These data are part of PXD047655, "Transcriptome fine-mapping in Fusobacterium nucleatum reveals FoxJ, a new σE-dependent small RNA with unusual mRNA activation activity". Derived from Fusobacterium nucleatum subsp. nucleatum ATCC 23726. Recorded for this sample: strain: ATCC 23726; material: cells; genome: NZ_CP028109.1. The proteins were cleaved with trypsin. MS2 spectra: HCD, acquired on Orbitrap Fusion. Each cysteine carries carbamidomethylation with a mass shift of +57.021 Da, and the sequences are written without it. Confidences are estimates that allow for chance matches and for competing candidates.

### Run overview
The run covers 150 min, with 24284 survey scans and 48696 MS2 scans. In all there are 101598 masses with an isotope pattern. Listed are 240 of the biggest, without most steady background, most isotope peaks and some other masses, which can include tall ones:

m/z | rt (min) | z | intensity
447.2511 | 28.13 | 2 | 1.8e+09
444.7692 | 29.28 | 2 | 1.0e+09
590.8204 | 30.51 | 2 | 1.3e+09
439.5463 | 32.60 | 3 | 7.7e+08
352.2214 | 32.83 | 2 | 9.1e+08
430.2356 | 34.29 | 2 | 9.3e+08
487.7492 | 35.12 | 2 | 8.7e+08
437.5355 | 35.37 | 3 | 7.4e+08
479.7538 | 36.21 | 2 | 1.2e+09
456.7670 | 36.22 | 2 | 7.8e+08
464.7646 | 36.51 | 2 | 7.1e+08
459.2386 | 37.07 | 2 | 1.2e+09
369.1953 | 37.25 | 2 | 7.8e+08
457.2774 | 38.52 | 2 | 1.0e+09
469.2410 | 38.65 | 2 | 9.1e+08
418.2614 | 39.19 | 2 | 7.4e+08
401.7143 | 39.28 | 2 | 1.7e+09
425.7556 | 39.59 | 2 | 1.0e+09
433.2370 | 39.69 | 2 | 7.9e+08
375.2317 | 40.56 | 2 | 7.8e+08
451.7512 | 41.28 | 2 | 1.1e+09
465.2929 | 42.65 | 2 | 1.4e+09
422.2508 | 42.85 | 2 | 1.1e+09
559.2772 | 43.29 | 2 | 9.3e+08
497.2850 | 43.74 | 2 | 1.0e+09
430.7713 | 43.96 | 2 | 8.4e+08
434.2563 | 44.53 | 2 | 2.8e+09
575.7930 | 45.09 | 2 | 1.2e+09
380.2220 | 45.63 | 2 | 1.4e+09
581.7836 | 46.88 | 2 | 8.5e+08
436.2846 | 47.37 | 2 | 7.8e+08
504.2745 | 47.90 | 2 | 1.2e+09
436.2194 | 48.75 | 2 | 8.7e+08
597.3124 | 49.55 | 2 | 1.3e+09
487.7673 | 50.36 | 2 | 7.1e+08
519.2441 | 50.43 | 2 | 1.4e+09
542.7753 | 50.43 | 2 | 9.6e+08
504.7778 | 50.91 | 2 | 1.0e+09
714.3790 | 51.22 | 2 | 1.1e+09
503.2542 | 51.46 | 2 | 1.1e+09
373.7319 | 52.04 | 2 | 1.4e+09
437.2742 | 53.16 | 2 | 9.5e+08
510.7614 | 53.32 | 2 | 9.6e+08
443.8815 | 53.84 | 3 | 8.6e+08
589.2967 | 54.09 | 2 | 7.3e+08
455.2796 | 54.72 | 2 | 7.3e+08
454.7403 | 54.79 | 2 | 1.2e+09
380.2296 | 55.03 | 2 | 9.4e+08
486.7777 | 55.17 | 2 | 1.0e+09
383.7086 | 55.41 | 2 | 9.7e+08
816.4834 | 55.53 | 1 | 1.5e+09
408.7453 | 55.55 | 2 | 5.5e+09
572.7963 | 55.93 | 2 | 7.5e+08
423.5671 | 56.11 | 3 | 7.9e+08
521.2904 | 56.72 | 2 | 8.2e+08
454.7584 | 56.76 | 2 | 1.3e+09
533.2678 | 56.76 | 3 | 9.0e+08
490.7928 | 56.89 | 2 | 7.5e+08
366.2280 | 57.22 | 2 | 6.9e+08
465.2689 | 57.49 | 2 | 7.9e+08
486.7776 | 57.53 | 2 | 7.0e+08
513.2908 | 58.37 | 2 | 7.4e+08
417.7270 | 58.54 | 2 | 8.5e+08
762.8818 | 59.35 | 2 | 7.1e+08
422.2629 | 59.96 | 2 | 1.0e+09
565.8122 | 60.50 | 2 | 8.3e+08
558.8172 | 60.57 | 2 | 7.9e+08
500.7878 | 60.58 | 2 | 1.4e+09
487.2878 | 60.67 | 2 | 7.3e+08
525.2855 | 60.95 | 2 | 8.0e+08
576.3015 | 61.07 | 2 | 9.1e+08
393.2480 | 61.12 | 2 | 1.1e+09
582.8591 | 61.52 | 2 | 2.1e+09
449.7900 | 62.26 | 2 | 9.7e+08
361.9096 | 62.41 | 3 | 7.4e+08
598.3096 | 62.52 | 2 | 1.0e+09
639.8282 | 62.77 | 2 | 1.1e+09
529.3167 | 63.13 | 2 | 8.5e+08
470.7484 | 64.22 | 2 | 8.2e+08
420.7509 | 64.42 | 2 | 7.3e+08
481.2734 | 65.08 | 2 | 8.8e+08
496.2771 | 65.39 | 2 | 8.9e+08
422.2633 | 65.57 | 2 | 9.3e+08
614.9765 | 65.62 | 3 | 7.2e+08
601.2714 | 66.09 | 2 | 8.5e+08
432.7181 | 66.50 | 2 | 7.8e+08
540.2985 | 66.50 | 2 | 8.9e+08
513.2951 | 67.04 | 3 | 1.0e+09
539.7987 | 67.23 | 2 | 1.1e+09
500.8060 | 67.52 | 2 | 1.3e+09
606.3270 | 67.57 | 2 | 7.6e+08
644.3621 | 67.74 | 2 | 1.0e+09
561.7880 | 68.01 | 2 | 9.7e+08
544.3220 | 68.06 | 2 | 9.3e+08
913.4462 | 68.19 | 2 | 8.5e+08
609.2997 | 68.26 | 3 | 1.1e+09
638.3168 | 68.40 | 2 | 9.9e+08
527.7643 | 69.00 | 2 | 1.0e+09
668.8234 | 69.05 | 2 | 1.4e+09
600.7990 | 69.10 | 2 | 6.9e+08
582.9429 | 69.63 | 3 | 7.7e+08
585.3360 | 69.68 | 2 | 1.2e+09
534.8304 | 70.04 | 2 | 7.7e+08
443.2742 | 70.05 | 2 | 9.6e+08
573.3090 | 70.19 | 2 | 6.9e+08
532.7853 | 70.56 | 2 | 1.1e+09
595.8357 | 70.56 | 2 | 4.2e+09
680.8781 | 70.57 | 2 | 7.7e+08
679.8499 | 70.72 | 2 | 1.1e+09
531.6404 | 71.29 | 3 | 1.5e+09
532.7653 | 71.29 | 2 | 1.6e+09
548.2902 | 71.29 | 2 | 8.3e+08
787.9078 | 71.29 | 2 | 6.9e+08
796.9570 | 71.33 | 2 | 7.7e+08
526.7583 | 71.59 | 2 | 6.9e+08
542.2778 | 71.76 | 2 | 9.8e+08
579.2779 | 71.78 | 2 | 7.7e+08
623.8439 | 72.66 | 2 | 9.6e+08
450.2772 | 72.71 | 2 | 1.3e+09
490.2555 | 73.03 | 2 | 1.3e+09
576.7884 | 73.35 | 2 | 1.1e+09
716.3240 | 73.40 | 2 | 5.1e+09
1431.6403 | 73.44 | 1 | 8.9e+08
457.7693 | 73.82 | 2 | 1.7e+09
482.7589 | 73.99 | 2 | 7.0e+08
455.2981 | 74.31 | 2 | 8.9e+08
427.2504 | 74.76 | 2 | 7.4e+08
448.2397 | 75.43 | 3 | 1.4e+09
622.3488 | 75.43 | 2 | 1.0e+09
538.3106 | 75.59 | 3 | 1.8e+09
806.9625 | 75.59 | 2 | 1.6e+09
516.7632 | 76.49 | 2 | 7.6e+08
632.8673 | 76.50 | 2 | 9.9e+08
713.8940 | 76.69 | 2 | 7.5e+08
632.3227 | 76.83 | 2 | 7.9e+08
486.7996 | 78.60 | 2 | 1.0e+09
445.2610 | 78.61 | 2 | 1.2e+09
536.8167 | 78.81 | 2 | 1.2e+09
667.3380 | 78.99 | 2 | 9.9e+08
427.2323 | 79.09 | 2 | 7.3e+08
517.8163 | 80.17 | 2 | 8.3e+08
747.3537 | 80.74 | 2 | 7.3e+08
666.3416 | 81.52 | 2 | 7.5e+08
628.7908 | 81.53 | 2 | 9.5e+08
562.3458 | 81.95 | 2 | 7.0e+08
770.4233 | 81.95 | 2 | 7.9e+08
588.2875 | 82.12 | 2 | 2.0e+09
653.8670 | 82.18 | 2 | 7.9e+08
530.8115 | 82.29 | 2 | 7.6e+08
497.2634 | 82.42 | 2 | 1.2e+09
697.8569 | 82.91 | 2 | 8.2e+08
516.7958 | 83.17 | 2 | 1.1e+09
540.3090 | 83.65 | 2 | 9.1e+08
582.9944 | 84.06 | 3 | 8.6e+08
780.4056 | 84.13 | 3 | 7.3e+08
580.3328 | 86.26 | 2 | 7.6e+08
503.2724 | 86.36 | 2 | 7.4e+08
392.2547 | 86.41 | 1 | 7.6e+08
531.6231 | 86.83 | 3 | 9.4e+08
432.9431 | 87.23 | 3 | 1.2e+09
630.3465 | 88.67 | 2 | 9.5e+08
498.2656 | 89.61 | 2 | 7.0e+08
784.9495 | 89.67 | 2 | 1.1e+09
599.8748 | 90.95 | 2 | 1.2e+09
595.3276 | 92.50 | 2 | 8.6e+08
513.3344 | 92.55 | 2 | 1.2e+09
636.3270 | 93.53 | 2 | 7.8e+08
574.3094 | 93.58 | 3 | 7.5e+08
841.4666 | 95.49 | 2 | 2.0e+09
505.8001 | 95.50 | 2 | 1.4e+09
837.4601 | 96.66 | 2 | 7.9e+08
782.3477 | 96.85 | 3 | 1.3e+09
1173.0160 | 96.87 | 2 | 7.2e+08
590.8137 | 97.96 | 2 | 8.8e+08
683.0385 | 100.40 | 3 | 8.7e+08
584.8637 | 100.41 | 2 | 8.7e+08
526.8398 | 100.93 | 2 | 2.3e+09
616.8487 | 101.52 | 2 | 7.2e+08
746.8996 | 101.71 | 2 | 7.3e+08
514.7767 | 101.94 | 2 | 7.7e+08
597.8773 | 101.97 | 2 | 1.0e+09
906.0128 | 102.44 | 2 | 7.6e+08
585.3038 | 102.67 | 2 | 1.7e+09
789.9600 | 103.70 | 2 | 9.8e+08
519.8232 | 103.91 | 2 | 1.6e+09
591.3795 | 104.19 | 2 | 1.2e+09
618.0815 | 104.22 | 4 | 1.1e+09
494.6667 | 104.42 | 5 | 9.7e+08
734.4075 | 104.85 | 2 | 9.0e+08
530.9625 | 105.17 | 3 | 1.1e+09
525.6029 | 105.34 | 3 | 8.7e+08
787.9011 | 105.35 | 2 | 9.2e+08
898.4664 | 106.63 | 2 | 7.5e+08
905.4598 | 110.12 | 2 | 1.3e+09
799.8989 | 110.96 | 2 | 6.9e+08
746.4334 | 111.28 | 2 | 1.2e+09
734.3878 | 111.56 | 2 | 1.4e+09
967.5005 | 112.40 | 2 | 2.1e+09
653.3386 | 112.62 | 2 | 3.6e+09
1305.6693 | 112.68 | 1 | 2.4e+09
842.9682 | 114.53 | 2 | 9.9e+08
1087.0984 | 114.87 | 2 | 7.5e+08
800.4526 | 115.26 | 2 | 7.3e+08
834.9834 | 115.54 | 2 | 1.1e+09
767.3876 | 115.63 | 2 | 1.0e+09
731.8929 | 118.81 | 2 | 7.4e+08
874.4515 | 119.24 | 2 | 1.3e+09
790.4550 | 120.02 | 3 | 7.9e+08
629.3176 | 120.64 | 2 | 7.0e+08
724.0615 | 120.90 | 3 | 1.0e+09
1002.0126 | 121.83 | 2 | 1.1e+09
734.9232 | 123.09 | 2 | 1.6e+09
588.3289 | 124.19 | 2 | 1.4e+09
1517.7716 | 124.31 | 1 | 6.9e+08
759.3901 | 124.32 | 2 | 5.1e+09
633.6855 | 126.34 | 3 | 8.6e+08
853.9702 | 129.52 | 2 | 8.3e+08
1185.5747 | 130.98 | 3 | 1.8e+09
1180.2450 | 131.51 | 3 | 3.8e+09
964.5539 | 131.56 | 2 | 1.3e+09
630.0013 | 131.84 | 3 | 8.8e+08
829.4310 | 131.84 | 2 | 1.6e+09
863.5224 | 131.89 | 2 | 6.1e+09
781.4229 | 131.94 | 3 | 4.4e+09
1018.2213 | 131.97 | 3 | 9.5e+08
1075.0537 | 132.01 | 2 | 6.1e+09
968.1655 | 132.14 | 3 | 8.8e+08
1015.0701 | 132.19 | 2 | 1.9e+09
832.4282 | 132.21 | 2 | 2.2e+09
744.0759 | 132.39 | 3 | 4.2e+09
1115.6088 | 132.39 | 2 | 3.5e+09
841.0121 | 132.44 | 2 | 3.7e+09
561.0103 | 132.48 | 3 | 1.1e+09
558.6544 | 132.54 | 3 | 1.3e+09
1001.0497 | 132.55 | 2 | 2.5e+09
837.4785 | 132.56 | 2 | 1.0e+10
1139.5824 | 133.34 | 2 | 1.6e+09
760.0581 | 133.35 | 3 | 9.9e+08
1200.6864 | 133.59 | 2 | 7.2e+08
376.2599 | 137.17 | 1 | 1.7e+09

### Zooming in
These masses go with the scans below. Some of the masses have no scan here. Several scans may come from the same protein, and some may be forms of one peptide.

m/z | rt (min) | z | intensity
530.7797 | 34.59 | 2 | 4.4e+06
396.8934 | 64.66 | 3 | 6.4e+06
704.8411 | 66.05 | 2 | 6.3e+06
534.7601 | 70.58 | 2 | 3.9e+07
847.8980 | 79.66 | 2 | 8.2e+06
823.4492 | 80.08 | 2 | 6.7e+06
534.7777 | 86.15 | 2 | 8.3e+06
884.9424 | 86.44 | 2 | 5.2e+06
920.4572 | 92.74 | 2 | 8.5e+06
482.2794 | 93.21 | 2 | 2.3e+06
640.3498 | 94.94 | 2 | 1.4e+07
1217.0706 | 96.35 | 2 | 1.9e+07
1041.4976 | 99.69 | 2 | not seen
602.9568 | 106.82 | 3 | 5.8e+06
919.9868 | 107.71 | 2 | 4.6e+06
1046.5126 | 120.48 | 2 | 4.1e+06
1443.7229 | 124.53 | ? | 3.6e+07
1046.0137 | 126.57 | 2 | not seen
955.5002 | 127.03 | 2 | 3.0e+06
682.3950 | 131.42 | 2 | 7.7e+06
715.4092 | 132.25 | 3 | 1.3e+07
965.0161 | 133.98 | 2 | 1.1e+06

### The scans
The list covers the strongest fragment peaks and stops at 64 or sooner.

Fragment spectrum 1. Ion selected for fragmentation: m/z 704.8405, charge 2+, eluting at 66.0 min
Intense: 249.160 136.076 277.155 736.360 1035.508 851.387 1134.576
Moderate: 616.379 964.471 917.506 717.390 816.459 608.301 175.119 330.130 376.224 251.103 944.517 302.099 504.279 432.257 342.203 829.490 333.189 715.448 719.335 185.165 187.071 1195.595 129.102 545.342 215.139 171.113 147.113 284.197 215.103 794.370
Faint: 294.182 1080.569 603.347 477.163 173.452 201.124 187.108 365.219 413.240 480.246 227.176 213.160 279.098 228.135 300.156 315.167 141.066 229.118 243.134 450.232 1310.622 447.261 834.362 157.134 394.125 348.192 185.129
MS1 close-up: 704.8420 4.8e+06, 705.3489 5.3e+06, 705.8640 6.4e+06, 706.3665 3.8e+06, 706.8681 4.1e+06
ID: ADDYDNVAIVGTR
Posterior probability: 0.99
Peak assignments: y1 +R 175.119, y3 +GT 333.189, y4 +V 432.257, y5 +I 545.342, y6 +A 616.379, y7 +V 715.448, y8 +N 829.490, y9 +D 944.517, b2 +AD 187.071, b3 +D 302.099, int(VAI) 284.197, int(DDY) 394.125, imm. Y 136.076
Looks chimeric with: VDDYTVNVTVER/2 at m/z 705.35, with b2 215.103, b3 330.130, y4 504.279, y5 603.347, y6 717.390, y7 816.459, y8 917.506, y9 1080.569, y10 1195.595, y11 1310.622

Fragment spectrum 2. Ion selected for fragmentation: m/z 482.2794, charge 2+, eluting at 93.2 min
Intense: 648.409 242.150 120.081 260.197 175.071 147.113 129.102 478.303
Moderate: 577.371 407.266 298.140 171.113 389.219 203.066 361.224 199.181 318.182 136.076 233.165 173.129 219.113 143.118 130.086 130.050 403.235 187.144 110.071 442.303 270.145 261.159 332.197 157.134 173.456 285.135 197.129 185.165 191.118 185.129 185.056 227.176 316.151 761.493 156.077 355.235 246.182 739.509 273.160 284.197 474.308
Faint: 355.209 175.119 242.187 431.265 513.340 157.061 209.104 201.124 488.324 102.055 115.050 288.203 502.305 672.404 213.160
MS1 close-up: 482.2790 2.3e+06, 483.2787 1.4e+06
ID: DSIAVAFLK
Posterior probability: 0.99
Peak assignments: y1 +K 147.113, y2 +L 260.197, y3 +F 407.266, y4 +A 478.303, y5 +V 577.371, y6 +A 648.409, y7 +I 761.493, b2 +DS 203.066, b3 +I 316.151, y1-18 129.102, y1-17 130.086, y2-18 242.187, b2-18 185.056, b3-18 298.140, a2 175.071, int(AV-28) 143.118, int(IA-28) 157.134, int(AV) 171.113, int(SI-28) 173.129, int(IA) 185.129, int(AF-28) 191.118, int(SI) 201.124, int(AF) 219.113, int(FL-28) 233.165, int(AVA) 242.150, int(FL) 261.159, int(IAV) 284.197, int(VAF) 318.182, int(AFL) 332.197, int(IAVA) 355.235, int(AVAF) 389.219, int(VAFL) 431.265, imm. F 120.081

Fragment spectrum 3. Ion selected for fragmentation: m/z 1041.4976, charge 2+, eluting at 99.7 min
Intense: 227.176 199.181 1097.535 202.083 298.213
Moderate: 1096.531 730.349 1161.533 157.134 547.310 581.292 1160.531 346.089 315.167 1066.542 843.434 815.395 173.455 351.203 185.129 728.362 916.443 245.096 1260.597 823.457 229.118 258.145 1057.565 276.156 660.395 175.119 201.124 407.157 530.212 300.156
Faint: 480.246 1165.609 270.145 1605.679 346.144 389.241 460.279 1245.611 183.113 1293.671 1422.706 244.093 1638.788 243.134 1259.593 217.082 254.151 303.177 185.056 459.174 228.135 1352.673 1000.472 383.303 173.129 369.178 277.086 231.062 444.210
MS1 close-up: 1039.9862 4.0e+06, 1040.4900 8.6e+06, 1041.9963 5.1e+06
ID: SNIESEEQVNEYISAIEK
Posterior probability: 0.99
Peak assignments: y2 +EK 276.156, y3 +I 389.241, y4 +A 460.279, y5 +S 547.310, y6 +I 660.395, y7 +Y 823.457, y9 +NE 1066.542, y10 +V 1165.609, y11 +Q 1293.671, y12 +E 1422.706, y14 +SE 1638.788, b2 +SN 202.083, b3 +I 315.167, b4 +E 444.210, y2-18 258.145, b2-17 185.056, int(NEY) 407.157
Looks chimeric with: LIAIDDDYPM[+15.9949]TSFTEGFK/2 at m/z 1039.99, with b2 227.176, b3 298.213, y3 351.203, y4 480.246, y5 581.292, y6 728.362, y7 815.395, y8 916.443, y10 1160.531

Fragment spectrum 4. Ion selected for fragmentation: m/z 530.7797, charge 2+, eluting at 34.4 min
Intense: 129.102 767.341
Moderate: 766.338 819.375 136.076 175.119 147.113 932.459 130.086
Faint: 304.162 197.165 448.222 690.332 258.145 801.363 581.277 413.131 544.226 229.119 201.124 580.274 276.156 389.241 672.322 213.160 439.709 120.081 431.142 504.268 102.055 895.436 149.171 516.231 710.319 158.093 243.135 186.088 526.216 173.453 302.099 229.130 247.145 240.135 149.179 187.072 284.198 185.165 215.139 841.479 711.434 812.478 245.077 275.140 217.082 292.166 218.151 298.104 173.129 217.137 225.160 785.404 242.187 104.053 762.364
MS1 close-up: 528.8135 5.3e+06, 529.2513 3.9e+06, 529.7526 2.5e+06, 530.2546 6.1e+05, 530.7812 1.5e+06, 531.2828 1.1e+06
ID: KIEGEDLEK
Posterior probability: 0.99
Peak assignments: y1 +K 147.113, y2 +E 276.156, y3 +L 389.241, y4 +D 504.268, y6 +GE 690.332, y7 +E 819.375, y8 +I 932.459, b2 +KI 242.187, b6 672.322, b7 +L 785.404, y1-18 129.102, y1-17 130.086, y2-18 258.145, y7-18 801.363, b2-17 225.160, int(GED) 302.099, int(EGED) 431.142, imm. E 102.055

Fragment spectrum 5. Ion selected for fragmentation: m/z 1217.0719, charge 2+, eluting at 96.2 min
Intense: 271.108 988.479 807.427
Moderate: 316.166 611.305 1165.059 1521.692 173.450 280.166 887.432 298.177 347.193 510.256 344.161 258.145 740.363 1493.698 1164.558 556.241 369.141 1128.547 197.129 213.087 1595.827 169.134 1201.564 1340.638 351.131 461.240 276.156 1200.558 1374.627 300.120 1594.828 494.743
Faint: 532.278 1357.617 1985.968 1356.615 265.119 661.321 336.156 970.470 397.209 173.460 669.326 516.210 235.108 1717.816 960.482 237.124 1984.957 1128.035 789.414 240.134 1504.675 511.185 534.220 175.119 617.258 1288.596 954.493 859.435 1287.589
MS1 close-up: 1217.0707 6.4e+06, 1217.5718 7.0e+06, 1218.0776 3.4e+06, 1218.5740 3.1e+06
ID: unknown

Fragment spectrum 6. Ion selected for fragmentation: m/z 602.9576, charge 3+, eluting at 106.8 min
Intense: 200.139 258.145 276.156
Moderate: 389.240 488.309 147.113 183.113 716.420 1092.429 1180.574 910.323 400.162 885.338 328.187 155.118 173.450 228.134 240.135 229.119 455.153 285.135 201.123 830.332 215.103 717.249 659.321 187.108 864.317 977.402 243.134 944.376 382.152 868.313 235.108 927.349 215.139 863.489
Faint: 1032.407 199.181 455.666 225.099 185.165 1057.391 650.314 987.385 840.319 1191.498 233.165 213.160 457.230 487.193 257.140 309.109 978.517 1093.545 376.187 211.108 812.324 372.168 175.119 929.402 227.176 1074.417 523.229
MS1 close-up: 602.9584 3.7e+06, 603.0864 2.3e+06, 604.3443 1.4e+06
ID: NLDFHSDDFLDVIEK
Posterior probability: 0.99
Peak assignments: y1 +K 147.113, y2 +E 276.156, y3 +I 389.240, y4 +V 488.309, y6 +LD 716.420, y7 +F 863.489, y8 +D 978.517, y9 +D 1093.545, y10 +S 1180.574, y11(2+) +H 659.321, b2 +NL 228.134, b8 944.376, y2-18 258.145, y11-18(2+) 650.314, b2-17 211.108, b7-17 812.324, b8-17 927.349, b9-17 1074.417, a2 200.139, int(VI-28) 185.165, int(DV-28) 187.108, int(LD-28) 201.123, int(VI) 213.160, int(DV) 215.103, int(IE-28) 215.139, int(HS) 225.099, int(LD) 229.119, int(IE) 243.134, int(FH-28) 257.140, int(FH) 285.135, int(LDV) 328.187, int(FHS) 372.168, int(LDF) 376.187, int(DFH) 400.162, int(HSDD) 455.153, int(DVIE) 457.230, int(DFHS) 487.193

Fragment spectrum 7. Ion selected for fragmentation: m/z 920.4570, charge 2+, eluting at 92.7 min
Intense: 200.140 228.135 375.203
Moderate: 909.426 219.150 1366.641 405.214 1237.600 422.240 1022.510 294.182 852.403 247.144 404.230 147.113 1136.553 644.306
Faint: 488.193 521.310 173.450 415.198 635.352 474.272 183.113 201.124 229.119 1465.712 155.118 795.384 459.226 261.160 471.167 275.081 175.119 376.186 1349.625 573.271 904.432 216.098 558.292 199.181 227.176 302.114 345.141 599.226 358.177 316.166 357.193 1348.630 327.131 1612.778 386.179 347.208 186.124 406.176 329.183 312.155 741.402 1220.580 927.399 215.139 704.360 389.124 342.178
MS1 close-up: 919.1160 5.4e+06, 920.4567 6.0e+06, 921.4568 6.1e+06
ID: NIFVETNLGGCNVQFK
Posterior probability: 0.99
Peak assignments: y1 +K 147.113, y2 +F 294.182, y3 +Q 422.240, y4 +V 521.310, y5 +N 635.352, y6 +C 795.384, y7 +G 852.403, y8 +G 909.426, y9 +L 1022.510, y10 +N 1136.553, y11 +T 1237.600, y12 +E 1366.641, y13 +V 1465.712, y14 +F 1612.778, b2 +NI 228.135, b3 +F 375.203, b4 +V 474.272, b6 +ET 704.360, y3-18 404.230, y3-17 405.214, y11-17 1220.580, y12-18 1348.630, y12-17 1349.625, b3-18 357.193, b3-17 358.177, a2 200.140, a3 347.208, int(VE-28) 201.124, int(TN) 216.098, int(FV-28) 219.150, int(VE) 229.119, int(FV) 247.144, int(IF) 261.160, int(CN) 275.081, int(ETN-18) 327.131, int(TNL) 329.183, int(NVQ) 342.178, int(ETN) 345.141, int(FVE) 376.186, int(GGCN) 389.124

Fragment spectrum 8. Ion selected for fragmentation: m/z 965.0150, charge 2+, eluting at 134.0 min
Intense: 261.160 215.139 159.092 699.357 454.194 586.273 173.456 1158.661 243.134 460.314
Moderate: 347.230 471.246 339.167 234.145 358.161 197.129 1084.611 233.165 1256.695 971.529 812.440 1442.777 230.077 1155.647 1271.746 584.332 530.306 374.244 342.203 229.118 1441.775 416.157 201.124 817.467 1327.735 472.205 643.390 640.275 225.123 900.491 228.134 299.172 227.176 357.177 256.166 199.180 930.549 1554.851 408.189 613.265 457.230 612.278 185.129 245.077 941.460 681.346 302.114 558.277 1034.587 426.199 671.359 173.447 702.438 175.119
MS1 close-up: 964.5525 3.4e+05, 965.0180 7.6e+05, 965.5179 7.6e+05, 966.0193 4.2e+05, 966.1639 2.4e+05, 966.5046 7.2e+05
ID: ELNDWIDLLDEIILSK
Posterior probability: 0.99
Peak assignments: y2 +SK 234.145, y3 +L 347.230, y4 +I 460.314, y6 +EI 702.438, y7 +D 817.467, y8 +L 930.549, y10 +DL 1158.661, y11 +I 1271.746, y15(2+) 900.491, b2 +EL 243.134, b3 +N 357.177, b4 +D 472.205, y13-18 1554.851, b2-18 225.123, b3-18 339.167, b4-18 454.194, b5-18 640.275, a2 215.139, int(IDL) 342.203, int(LDE) 358.161, int(NDW) 416.157, int(DLLD) 457.230, int(LLDE) 471.246, imm. W 159.092
Looks chimeric with: LFIINATALAQEIGLGQR/2 at m/z 964.55, with y1 175.119, b2 261.160, b3 374.244, y5 530.306, y6 643.390, y9 971.529, y10 1084.611, y11 1155.647, y12 1256.695, y13 1327.735, y14 1441.775

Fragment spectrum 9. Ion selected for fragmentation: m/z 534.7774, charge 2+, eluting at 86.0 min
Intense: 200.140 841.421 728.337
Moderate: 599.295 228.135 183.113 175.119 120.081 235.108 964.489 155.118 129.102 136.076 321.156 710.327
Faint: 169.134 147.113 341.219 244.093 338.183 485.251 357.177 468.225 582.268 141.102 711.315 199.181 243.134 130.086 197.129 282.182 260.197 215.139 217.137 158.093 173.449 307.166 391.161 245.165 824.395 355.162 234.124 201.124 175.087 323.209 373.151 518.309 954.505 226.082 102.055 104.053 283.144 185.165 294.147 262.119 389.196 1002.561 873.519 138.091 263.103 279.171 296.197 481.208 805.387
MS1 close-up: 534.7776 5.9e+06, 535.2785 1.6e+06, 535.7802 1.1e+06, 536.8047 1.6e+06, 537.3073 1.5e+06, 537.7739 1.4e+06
ID: NLIENFYR
Posterior probability: 0.99
Peak assignments: y1 +R 175.119, y2 +Y 338.183, y3 +F 485.251, y4 +N 599.295, y5 +E 728.337, y6 +I 841.421, y7 +L 954.505, b2 +NL 228.135, b3 +I 341.219, y1-17 158.093, y2-17 321.156, y3-17 468.225, y4-17 582.268, y5-18 710.327, y5-17 711.315, y6-17 824.395, b3-18 323.209, a2 200.140, int(IE-28) 215.139, int(EN-18) 226.082, int(NF-28) 234.124, int(IE) 243.134, int(EN) 244.093, int(NF) 262.119, int(IEN) 357.177, int(ENF-18) 373.151, int(ENF) 391.161, imm. E 102.055, imm. F 120.081, imm. Y 136.076

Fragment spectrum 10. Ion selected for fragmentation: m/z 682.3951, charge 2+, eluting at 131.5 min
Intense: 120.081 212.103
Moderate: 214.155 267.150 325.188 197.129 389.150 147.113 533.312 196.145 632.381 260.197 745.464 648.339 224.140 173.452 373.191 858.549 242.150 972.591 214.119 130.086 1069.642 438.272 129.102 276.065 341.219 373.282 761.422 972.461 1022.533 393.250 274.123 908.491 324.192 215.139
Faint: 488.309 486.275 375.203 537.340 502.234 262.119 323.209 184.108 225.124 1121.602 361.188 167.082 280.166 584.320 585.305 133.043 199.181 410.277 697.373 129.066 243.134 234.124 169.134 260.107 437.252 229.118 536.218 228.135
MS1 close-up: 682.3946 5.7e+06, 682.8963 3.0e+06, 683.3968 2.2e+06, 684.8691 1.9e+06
ID: FFPNLLVCIIK
Posterior probability: 0.99
Peak assignments: y1 +K 147.113, y2 +I 260.197, y3 +I 373.282, y4 +C 533.312, y5 +V 632.381, y6 +L 745.464, y7 +L 858.549, y8 +N 972.591, y9 +P 1069.642, y1-18 129.102, y1-17 130.086, a2 267.150, int(PNL) 325.188, int(NLL) 341.219, int(LVC) 373.191, int(PNLL) 438.272, int(LLVC) 486.275, int(PNLLV) 537.340, int(PNLLVC) 697.373, imm. F 120.081, imm. C(cam) 133.043

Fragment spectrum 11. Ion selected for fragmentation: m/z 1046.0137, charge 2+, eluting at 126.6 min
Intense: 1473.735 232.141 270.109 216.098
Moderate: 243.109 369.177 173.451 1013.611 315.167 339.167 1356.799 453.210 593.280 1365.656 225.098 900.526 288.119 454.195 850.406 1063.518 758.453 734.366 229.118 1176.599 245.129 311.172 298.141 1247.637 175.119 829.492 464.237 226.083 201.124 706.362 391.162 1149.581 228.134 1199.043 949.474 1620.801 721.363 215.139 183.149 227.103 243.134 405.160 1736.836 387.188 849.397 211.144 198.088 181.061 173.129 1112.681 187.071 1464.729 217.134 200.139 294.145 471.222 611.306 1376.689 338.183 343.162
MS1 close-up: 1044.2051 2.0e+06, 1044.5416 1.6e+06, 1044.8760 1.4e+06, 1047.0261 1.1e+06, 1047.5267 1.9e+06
ID: QNIDFPEALNVENFLDGR
Posterior probability: 0.99
Peak assignments: y1 +R 175.119, y2 +G 232.141, y6 721.363, y7 +E 850.406, y8 +V 949.474, y9 +N 1063.518, y10 +L 1176.599, y11 +A 1247.637, y12 +E 1376.689, y13 +P 1473.735, y14 +F 1620.801, b2 +QN 243.109, b4 +ID 471.222, b2-18 225.098, b2-17 226.083, b3-18 338.183, b3-17 339.167, b4-18 453.210, b4-17 454.195, int(PEA) 298.141, int(NID) 343.162, int(ENF) 391.162

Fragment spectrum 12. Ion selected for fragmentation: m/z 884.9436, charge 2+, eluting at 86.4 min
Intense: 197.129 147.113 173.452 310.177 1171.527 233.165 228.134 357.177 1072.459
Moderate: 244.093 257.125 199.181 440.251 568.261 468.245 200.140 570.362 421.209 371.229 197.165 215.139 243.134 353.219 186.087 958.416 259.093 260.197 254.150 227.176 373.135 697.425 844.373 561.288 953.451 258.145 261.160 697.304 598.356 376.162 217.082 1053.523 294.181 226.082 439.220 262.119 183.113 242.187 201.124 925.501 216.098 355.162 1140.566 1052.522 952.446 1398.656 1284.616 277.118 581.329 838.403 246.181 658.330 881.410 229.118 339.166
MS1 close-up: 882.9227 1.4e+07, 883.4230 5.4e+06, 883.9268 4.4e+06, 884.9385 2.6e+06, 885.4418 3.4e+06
ID: KLENIVNNFEEEYK
Posterior probability: 0.99
Peak assignments: y1 +K 147.113, y2 +Y 310.177, y3 +E 439.220, y4 +E 568.261, y5 +E 697.304, y6 +F 844.373, y7 +N 958.416, y8 +N 1072.459, y9 +V 1171.527, y10 +I 1284.616, y11 +N 1398.656, b2 +KL 242.187, b3 +E 371.229, b5 +NI 598.356, b6 +V 697.425, y3-18 421.209, b3-18 353.219, b4-17 468.245, b5-17 581.329, a5 570.362, int(LEN-18) 339.166, int(LEN) 357.177, int(NNF) 376.162

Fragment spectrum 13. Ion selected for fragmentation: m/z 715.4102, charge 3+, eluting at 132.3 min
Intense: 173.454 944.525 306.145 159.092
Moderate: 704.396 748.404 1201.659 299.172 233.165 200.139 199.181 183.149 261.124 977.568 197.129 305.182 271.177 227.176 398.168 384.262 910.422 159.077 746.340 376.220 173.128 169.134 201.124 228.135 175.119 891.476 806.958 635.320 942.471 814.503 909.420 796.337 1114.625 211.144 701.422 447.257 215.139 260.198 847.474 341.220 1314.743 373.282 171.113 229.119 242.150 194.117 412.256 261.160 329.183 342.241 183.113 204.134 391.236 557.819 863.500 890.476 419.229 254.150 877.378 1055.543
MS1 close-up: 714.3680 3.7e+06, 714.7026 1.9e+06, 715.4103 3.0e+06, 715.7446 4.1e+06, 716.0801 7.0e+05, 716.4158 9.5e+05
ID: SAFIIGAGIISHYLAQELLK
Posterior probability: 0.99
Peak assignments: y2 +LK 260.198, y3 +L 373.282, y6 +AQE 701.422, y7 +L 814.503, y8 +Y 977.568, y9 +H 1114.625, y9(2+) 557.819, y10 +S 1201.659, y11 +I 1314.743, y15(2+) 806.958, y16(2+) +I 863.500, b2 +SA 159.077, b3 +F 306.145, b4 +I 419.229, a4 391.236, int(IGA) 242.150, int(IGAG) 299.172

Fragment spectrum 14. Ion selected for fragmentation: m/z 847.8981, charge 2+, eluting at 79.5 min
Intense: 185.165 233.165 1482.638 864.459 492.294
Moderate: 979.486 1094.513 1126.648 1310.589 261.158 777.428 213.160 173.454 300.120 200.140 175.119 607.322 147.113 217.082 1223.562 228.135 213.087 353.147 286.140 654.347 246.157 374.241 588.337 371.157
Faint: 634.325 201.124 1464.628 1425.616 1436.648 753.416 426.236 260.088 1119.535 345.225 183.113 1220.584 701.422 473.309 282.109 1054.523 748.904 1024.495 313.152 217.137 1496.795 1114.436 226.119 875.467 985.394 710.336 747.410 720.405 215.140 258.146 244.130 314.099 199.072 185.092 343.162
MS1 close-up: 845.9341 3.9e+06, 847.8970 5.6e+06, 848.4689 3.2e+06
ID: VIGDSEDDSGIDFVAR
Posterior probability: 0.99
Peak assignments: y1 +R 175.119, y2 +A 246.157, y3 +V 345.225, y4 +F 492.294, y5 +D 607.322, y6 +I 720.405, y7 +G 777.428, y8 +S 864.459, y9 +D 979.486, y10 +D 1094.513, y11 +E 1223.562, y12 +S 1310.589, y13 +D 1425.616, y14 +G 1482.638, b2 +VI 213.160, y14-18 1464.628, a2 185.165, int(SE-18) 199.072, int(SE) 217.082, int(SGI) 258.146, int(GDS) 260.088, int(IGD) 286.140

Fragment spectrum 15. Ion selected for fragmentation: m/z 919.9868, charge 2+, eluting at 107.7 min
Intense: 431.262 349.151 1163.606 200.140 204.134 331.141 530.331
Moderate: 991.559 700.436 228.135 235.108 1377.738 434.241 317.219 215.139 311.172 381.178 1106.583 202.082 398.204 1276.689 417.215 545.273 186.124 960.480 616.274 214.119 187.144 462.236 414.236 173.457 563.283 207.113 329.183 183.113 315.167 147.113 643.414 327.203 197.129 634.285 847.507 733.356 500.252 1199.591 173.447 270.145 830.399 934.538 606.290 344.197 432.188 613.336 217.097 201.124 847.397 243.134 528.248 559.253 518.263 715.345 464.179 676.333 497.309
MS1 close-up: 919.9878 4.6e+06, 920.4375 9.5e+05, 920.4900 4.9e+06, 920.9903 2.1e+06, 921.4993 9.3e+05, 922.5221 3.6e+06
ID: unidentified
A peptide near this m/z would explain some peaks: FSNITLGNGSFGLVNIGK/2 at m/z 919.49, with y1 147.113, y2 204.134, b2 235.108, y3 317.219, b3 349.151, y4 431.262, b4 462.236, y5 530.331, b5 563.283, y6 643.414, y7 700.436, y8 847.507, y9 934.538, y10 991.559

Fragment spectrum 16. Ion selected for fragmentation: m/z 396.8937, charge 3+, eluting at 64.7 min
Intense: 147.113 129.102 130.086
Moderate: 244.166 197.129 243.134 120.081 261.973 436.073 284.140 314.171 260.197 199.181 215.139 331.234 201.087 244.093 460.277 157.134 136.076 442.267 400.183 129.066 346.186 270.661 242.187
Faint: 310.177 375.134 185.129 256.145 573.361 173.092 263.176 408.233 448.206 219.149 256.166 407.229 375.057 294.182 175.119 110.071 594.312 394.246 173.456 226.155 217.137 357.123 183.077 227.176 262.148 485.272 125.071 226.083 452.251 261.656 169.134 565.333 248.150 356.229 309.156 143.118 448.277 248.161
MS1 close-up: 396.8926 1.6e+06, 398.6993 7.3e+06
ID: LKNEMLEAIK
Posterior probability: 0.99
Peak assignments: y1 +K 147.113, y2 +I 260.197, y3 +A 331.234, y4 +E 460.277, y5 +L 573.361, b2 +LK 242.187, b3 +N 356.229, b4 +E 485.272, y1-18 129.102, y1-17 130.086, y4-18 442.267, int(LEA) 314.171, int(NEM-18) 357.123, int(NEM) 375.134

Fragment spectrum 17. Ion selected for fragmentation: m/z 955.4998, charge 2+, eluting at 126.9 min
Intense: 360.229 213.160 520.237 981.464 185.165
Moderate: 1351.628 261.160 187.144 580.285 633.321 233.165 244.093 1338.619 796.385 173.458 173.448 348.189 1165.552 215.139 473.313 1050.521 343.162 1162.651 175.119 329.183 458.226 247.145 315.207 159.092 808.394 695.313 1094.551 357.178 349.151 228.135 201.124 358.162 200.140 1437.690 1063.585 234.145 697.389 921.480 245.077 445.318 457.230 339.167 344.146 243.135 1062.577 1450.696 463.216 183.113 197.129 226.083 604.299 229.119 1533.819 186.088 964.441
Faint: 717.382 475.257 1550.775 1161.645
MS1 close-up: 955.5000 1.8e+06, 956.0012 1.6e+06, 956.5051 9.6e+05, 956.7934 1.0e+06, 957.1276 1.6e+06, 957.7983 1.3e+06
ID: IVFLVDEIGQYIGDNSK
Posterior probability: 0.99
Peak assignments: y2 +SK 234.145, y3 +N 348.189, y4 +D 463.216, y5 +G 520.237, y6 +I 633.321, y7 +Y 796.385, y9 +GQ 981.464, y10 +I 1094.551, y12 +DE 1338.619, y13 +V 1437.690, y14 +L 1550.775, b2 +IV 213.160, b3 +F 360.229, b4 +L 473.313, y9-17 964.441, a2 185.165, a4 445.318, int(GQ) 186.088, int(FL-28) 233.165, int(EI) 243.135, int(DE) 245.077, int(VF) 247.145, int(FL) 261.160, int(VDE) 344.146, int(GQY) 349.151, int(DEI) 358.162, int(LVDE) 457.230, int(FLVD) 475.257
Looks chimeric with: TINEVWDEIIDNGFSR/2 at m/z 954.47, with y1 175.119, b2 215.139, b3 329.183, b4 458.226, y5 580.285, y6 695.313, y7 808.394, y8 921.480, y9 1050.521, y10 1165.552, y11 1351.628, y12 1450.696

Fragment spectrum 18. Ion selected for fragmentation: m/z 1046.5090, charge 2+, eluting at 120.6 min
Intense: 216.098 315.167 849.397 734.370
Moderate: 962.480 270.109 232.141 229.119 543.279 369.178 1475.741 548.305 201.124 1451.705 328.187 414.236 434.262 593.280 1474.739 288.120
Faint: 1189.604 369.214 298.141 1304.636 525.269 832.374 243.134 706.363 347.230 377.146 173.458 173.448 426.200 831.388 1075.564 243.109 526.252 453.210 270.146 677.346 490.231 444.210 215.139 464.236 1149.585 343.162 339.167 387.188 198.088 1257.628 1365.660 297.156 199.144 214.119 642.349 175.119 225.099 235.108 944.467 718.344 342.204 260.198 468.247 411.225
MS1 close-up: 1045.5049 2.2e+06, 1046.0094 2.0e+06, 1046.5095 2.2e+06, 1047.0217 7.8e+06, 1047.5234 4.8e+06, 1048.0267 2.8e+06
ID: QNIDFPEALNVENFLDGR with an M+1 precursor
Posterior probability: 0.10
Close rivals: QNIDFPEALN[+0.9840]VENFLDGR, probability 0.10; QNIDFPEALNVEN[+0.9840]FLDGR, probability 0.10
Peak assignments, assuming the first: y1 +R 175.119, y2 +G 232.141, b2 +QN 243.109, b2-18 225.099, b3-17 339.167, b4-18 453.210

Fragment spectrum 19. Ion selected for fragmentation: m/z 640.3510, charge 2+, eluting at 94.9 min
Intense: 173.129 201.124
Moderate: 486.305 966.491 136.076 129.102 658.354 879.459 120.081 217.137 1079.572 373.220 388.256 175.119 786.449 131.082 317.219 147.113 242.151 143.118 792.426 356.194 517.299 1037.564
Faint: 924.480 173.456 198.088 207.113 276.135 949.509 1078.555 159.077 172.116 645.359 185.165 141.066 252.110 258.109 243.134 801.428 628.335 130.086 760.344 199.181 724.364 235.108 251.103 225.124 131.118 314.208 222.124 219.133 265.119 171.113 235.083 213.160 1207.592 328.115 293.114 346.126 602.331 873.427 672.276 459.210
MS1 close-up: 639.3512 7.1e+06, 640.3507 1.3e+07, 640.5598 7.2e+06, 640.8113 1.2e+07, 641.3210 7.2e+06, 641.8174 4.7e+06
ID: SLLSSFQEAGIK
Posterior probability: 0.99
Peak assignments: y1 +K 147.113, y3 +GI 317.219, y4 +A 388.256, y5 +E 517.299, y6 +Q 645.359, y7 +F 792.426, y8 +S 879.459, y9 +S 966.491, y10 +L 1079.572, b2 +SL 201.124, b3 +L 314.208, y1-18 129.102, y1-17 130.086, y6-17 628.335, a2 173.129, int(GI-28) 143.118, int(GI) 171.113, int(SF-28) 207.113, int(SF) 235.108, int(AGI) 242.151, int(QE) 258.109, int(FQ) 276.135, imm. F 120.081
Looks chimeric with: GTGILNHSFFDYEEYKGDIPTR/4 at m/z 640.56, with b2 159.077, y1 175.119, y3 373.220, y4 486.305, y6 658.354, y7 786.449, y8 949.509, y9 1078.555, y10 1207.592

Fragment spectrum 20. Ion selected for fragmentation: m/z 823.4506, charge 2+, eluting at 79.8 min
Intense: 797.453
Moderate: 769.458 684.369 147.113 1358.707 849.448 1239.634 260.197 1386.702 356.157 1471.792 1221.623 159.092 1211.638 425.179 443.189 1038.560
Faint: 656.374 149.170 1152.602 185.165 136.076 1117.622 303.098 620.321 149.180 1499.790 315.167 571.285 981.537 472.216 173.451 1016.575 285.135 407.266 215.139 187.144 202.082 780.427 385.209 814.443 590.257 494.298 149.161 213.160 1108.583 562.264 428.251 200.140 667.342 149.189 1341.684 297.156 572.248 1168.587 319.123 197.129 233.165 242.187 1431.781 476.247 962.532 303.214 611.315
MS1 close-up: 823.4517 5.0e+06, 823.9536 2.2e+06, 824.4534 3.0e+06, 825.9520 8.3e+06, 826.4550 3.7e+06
ID: RGEEVIIPSGNSFIK
Posterior probability: 0.99
Peak assignments: y1 +K 147.113, y2 +I 260.197, y3 +F 407.266, y4 +S 494.298, y8 849.448, y9 +I 962.532, b4 472.216, b5 +V 571.285, b6 +I 684.369, b7 +I 797.453, b9 +PS 981.537, b10 +G 1038.560, b11 +N 1152.602, b12 +S 1239.634, b12(2+) 620.321, b13 +F 1386.702, b14 +I 1499.790, y2-18 242.187, y14-18 1471.792, b6-17 667.342, b7-17 780.427, b12-18 1221.623, b12-18(2+) 611.315, a6 656.374, a7 769.458, a12 1211.638, a13 1358.707, precursor-18(2+) 814.443, int(VI-28) 185.165, int(NS) 202.082, int(VI) 213.160, int(PSGN) 356.157, int(PSGNS) 443.189, int(PSGNSF) 590.257

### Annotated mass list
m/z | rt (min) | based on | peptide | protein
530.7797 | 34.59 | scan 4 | KIEGEDLEK | ATP--cob(I)alamin adenosyltransferase (D5RDQ2)
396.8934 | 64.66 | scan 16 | LKNEMLEAIK | ATP--cob(I)alamin adenosyltransferase (D5RDQ2)
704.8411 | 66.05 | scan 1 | ADDYDNVAIVGTR | ATP--cob(I)alamin adenosyltransferase (D5RDQ2)
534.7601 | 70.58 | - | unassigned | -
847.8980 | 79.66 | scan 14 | VIGDSEDDSGIDFVAR | Uncharacterized protein (D5RC00)
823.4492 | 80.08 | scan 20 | RGEEVIIPSGNSFIK | trkA
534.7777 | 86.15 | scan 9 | NLIENFYR | trkA
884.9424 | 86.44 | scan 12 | KLENIVNNFEEEYK | ATP--cob(I)alamin adenosyltransferase (D5RDQ2)
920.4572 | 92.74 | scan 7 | NIFVETNLGGCNVQFK | Uncharacterized protein (D5RC00)
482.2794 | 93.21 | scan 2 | DSIAVAFLK | ATP--cob(I)alamin adenosyltransferase (D5RDQ2)
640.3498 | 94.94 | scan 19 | SLLSSFQEAGIK | ATP--cob(I)alamin adenosyltransferase (D5RDQ2)
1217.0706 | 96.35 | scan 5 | unassigned | -
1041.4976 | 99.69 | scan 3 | SNIESEEQVNEYISAIEK | ATP--cob(I)alamin adenosyltransferase (D5RDQ2)
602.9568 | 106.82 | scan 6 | NLDFHSDDFLDVIEK | ATP--cob(I)alamin adenosyltransferase (D5RDQ2)
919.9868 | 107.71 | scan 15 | unassigned | -
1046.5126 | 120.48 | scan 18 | QNIDFPEALNVENFLDGR with an M+1 precursor (only a guess) | trkA (or a close relative), if the peptide is right
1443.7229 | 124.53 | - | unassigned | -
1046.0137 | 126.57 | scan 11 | QNIDFPEALNVENFLDGR | trkA (or a close relative)
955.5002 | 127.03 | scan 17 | IVFLVDEIGQYIGDNSK | ATP--cob(I)alamin adenosyltransferase (D5RDQ2)
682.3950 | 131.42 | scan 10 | FFPNLLVCIIK | trkA
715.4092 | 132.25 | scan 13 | SAFIIGAGIISHYLAQELLK | trkA
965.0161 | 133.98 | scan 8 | ELNDWIDLLDEIILSK | ATP--cob(I)alamin adenosyltransferase (D5RDQ2)

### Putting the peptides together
- Scans 1, 2, 3, 4, 6, 8, 12, 16, 17 and 19: 10 peptides of ATP--cob(I)alamin adenosyltransferase (HMPREF0397_1337, D5RDQ2). These scans cover residues 145-153, 202-216, 259-275, 350-358, 425-436, 620-632, 934-949, 1109-1122, 1211-1228 and 1233-1242 of its 1250 residues.
- Scans 7 and 14: 2 peptides of Uncharacterized protein (HMPREF0397_0735, D5RC00). These scans cover residues 60-75 and 115-130 of its 130 residues.
- Scans 9, 10, 11, 13 and 20: 5 peptides of Trk system potassium uptake protein TrkA (trkA, D5RB08). These scans cover residues 132-149, 175-200, 230-249 and 368-375 of its 452 residues. 1 of the peptides could also come from a close relative. Scan 18 may belong here too.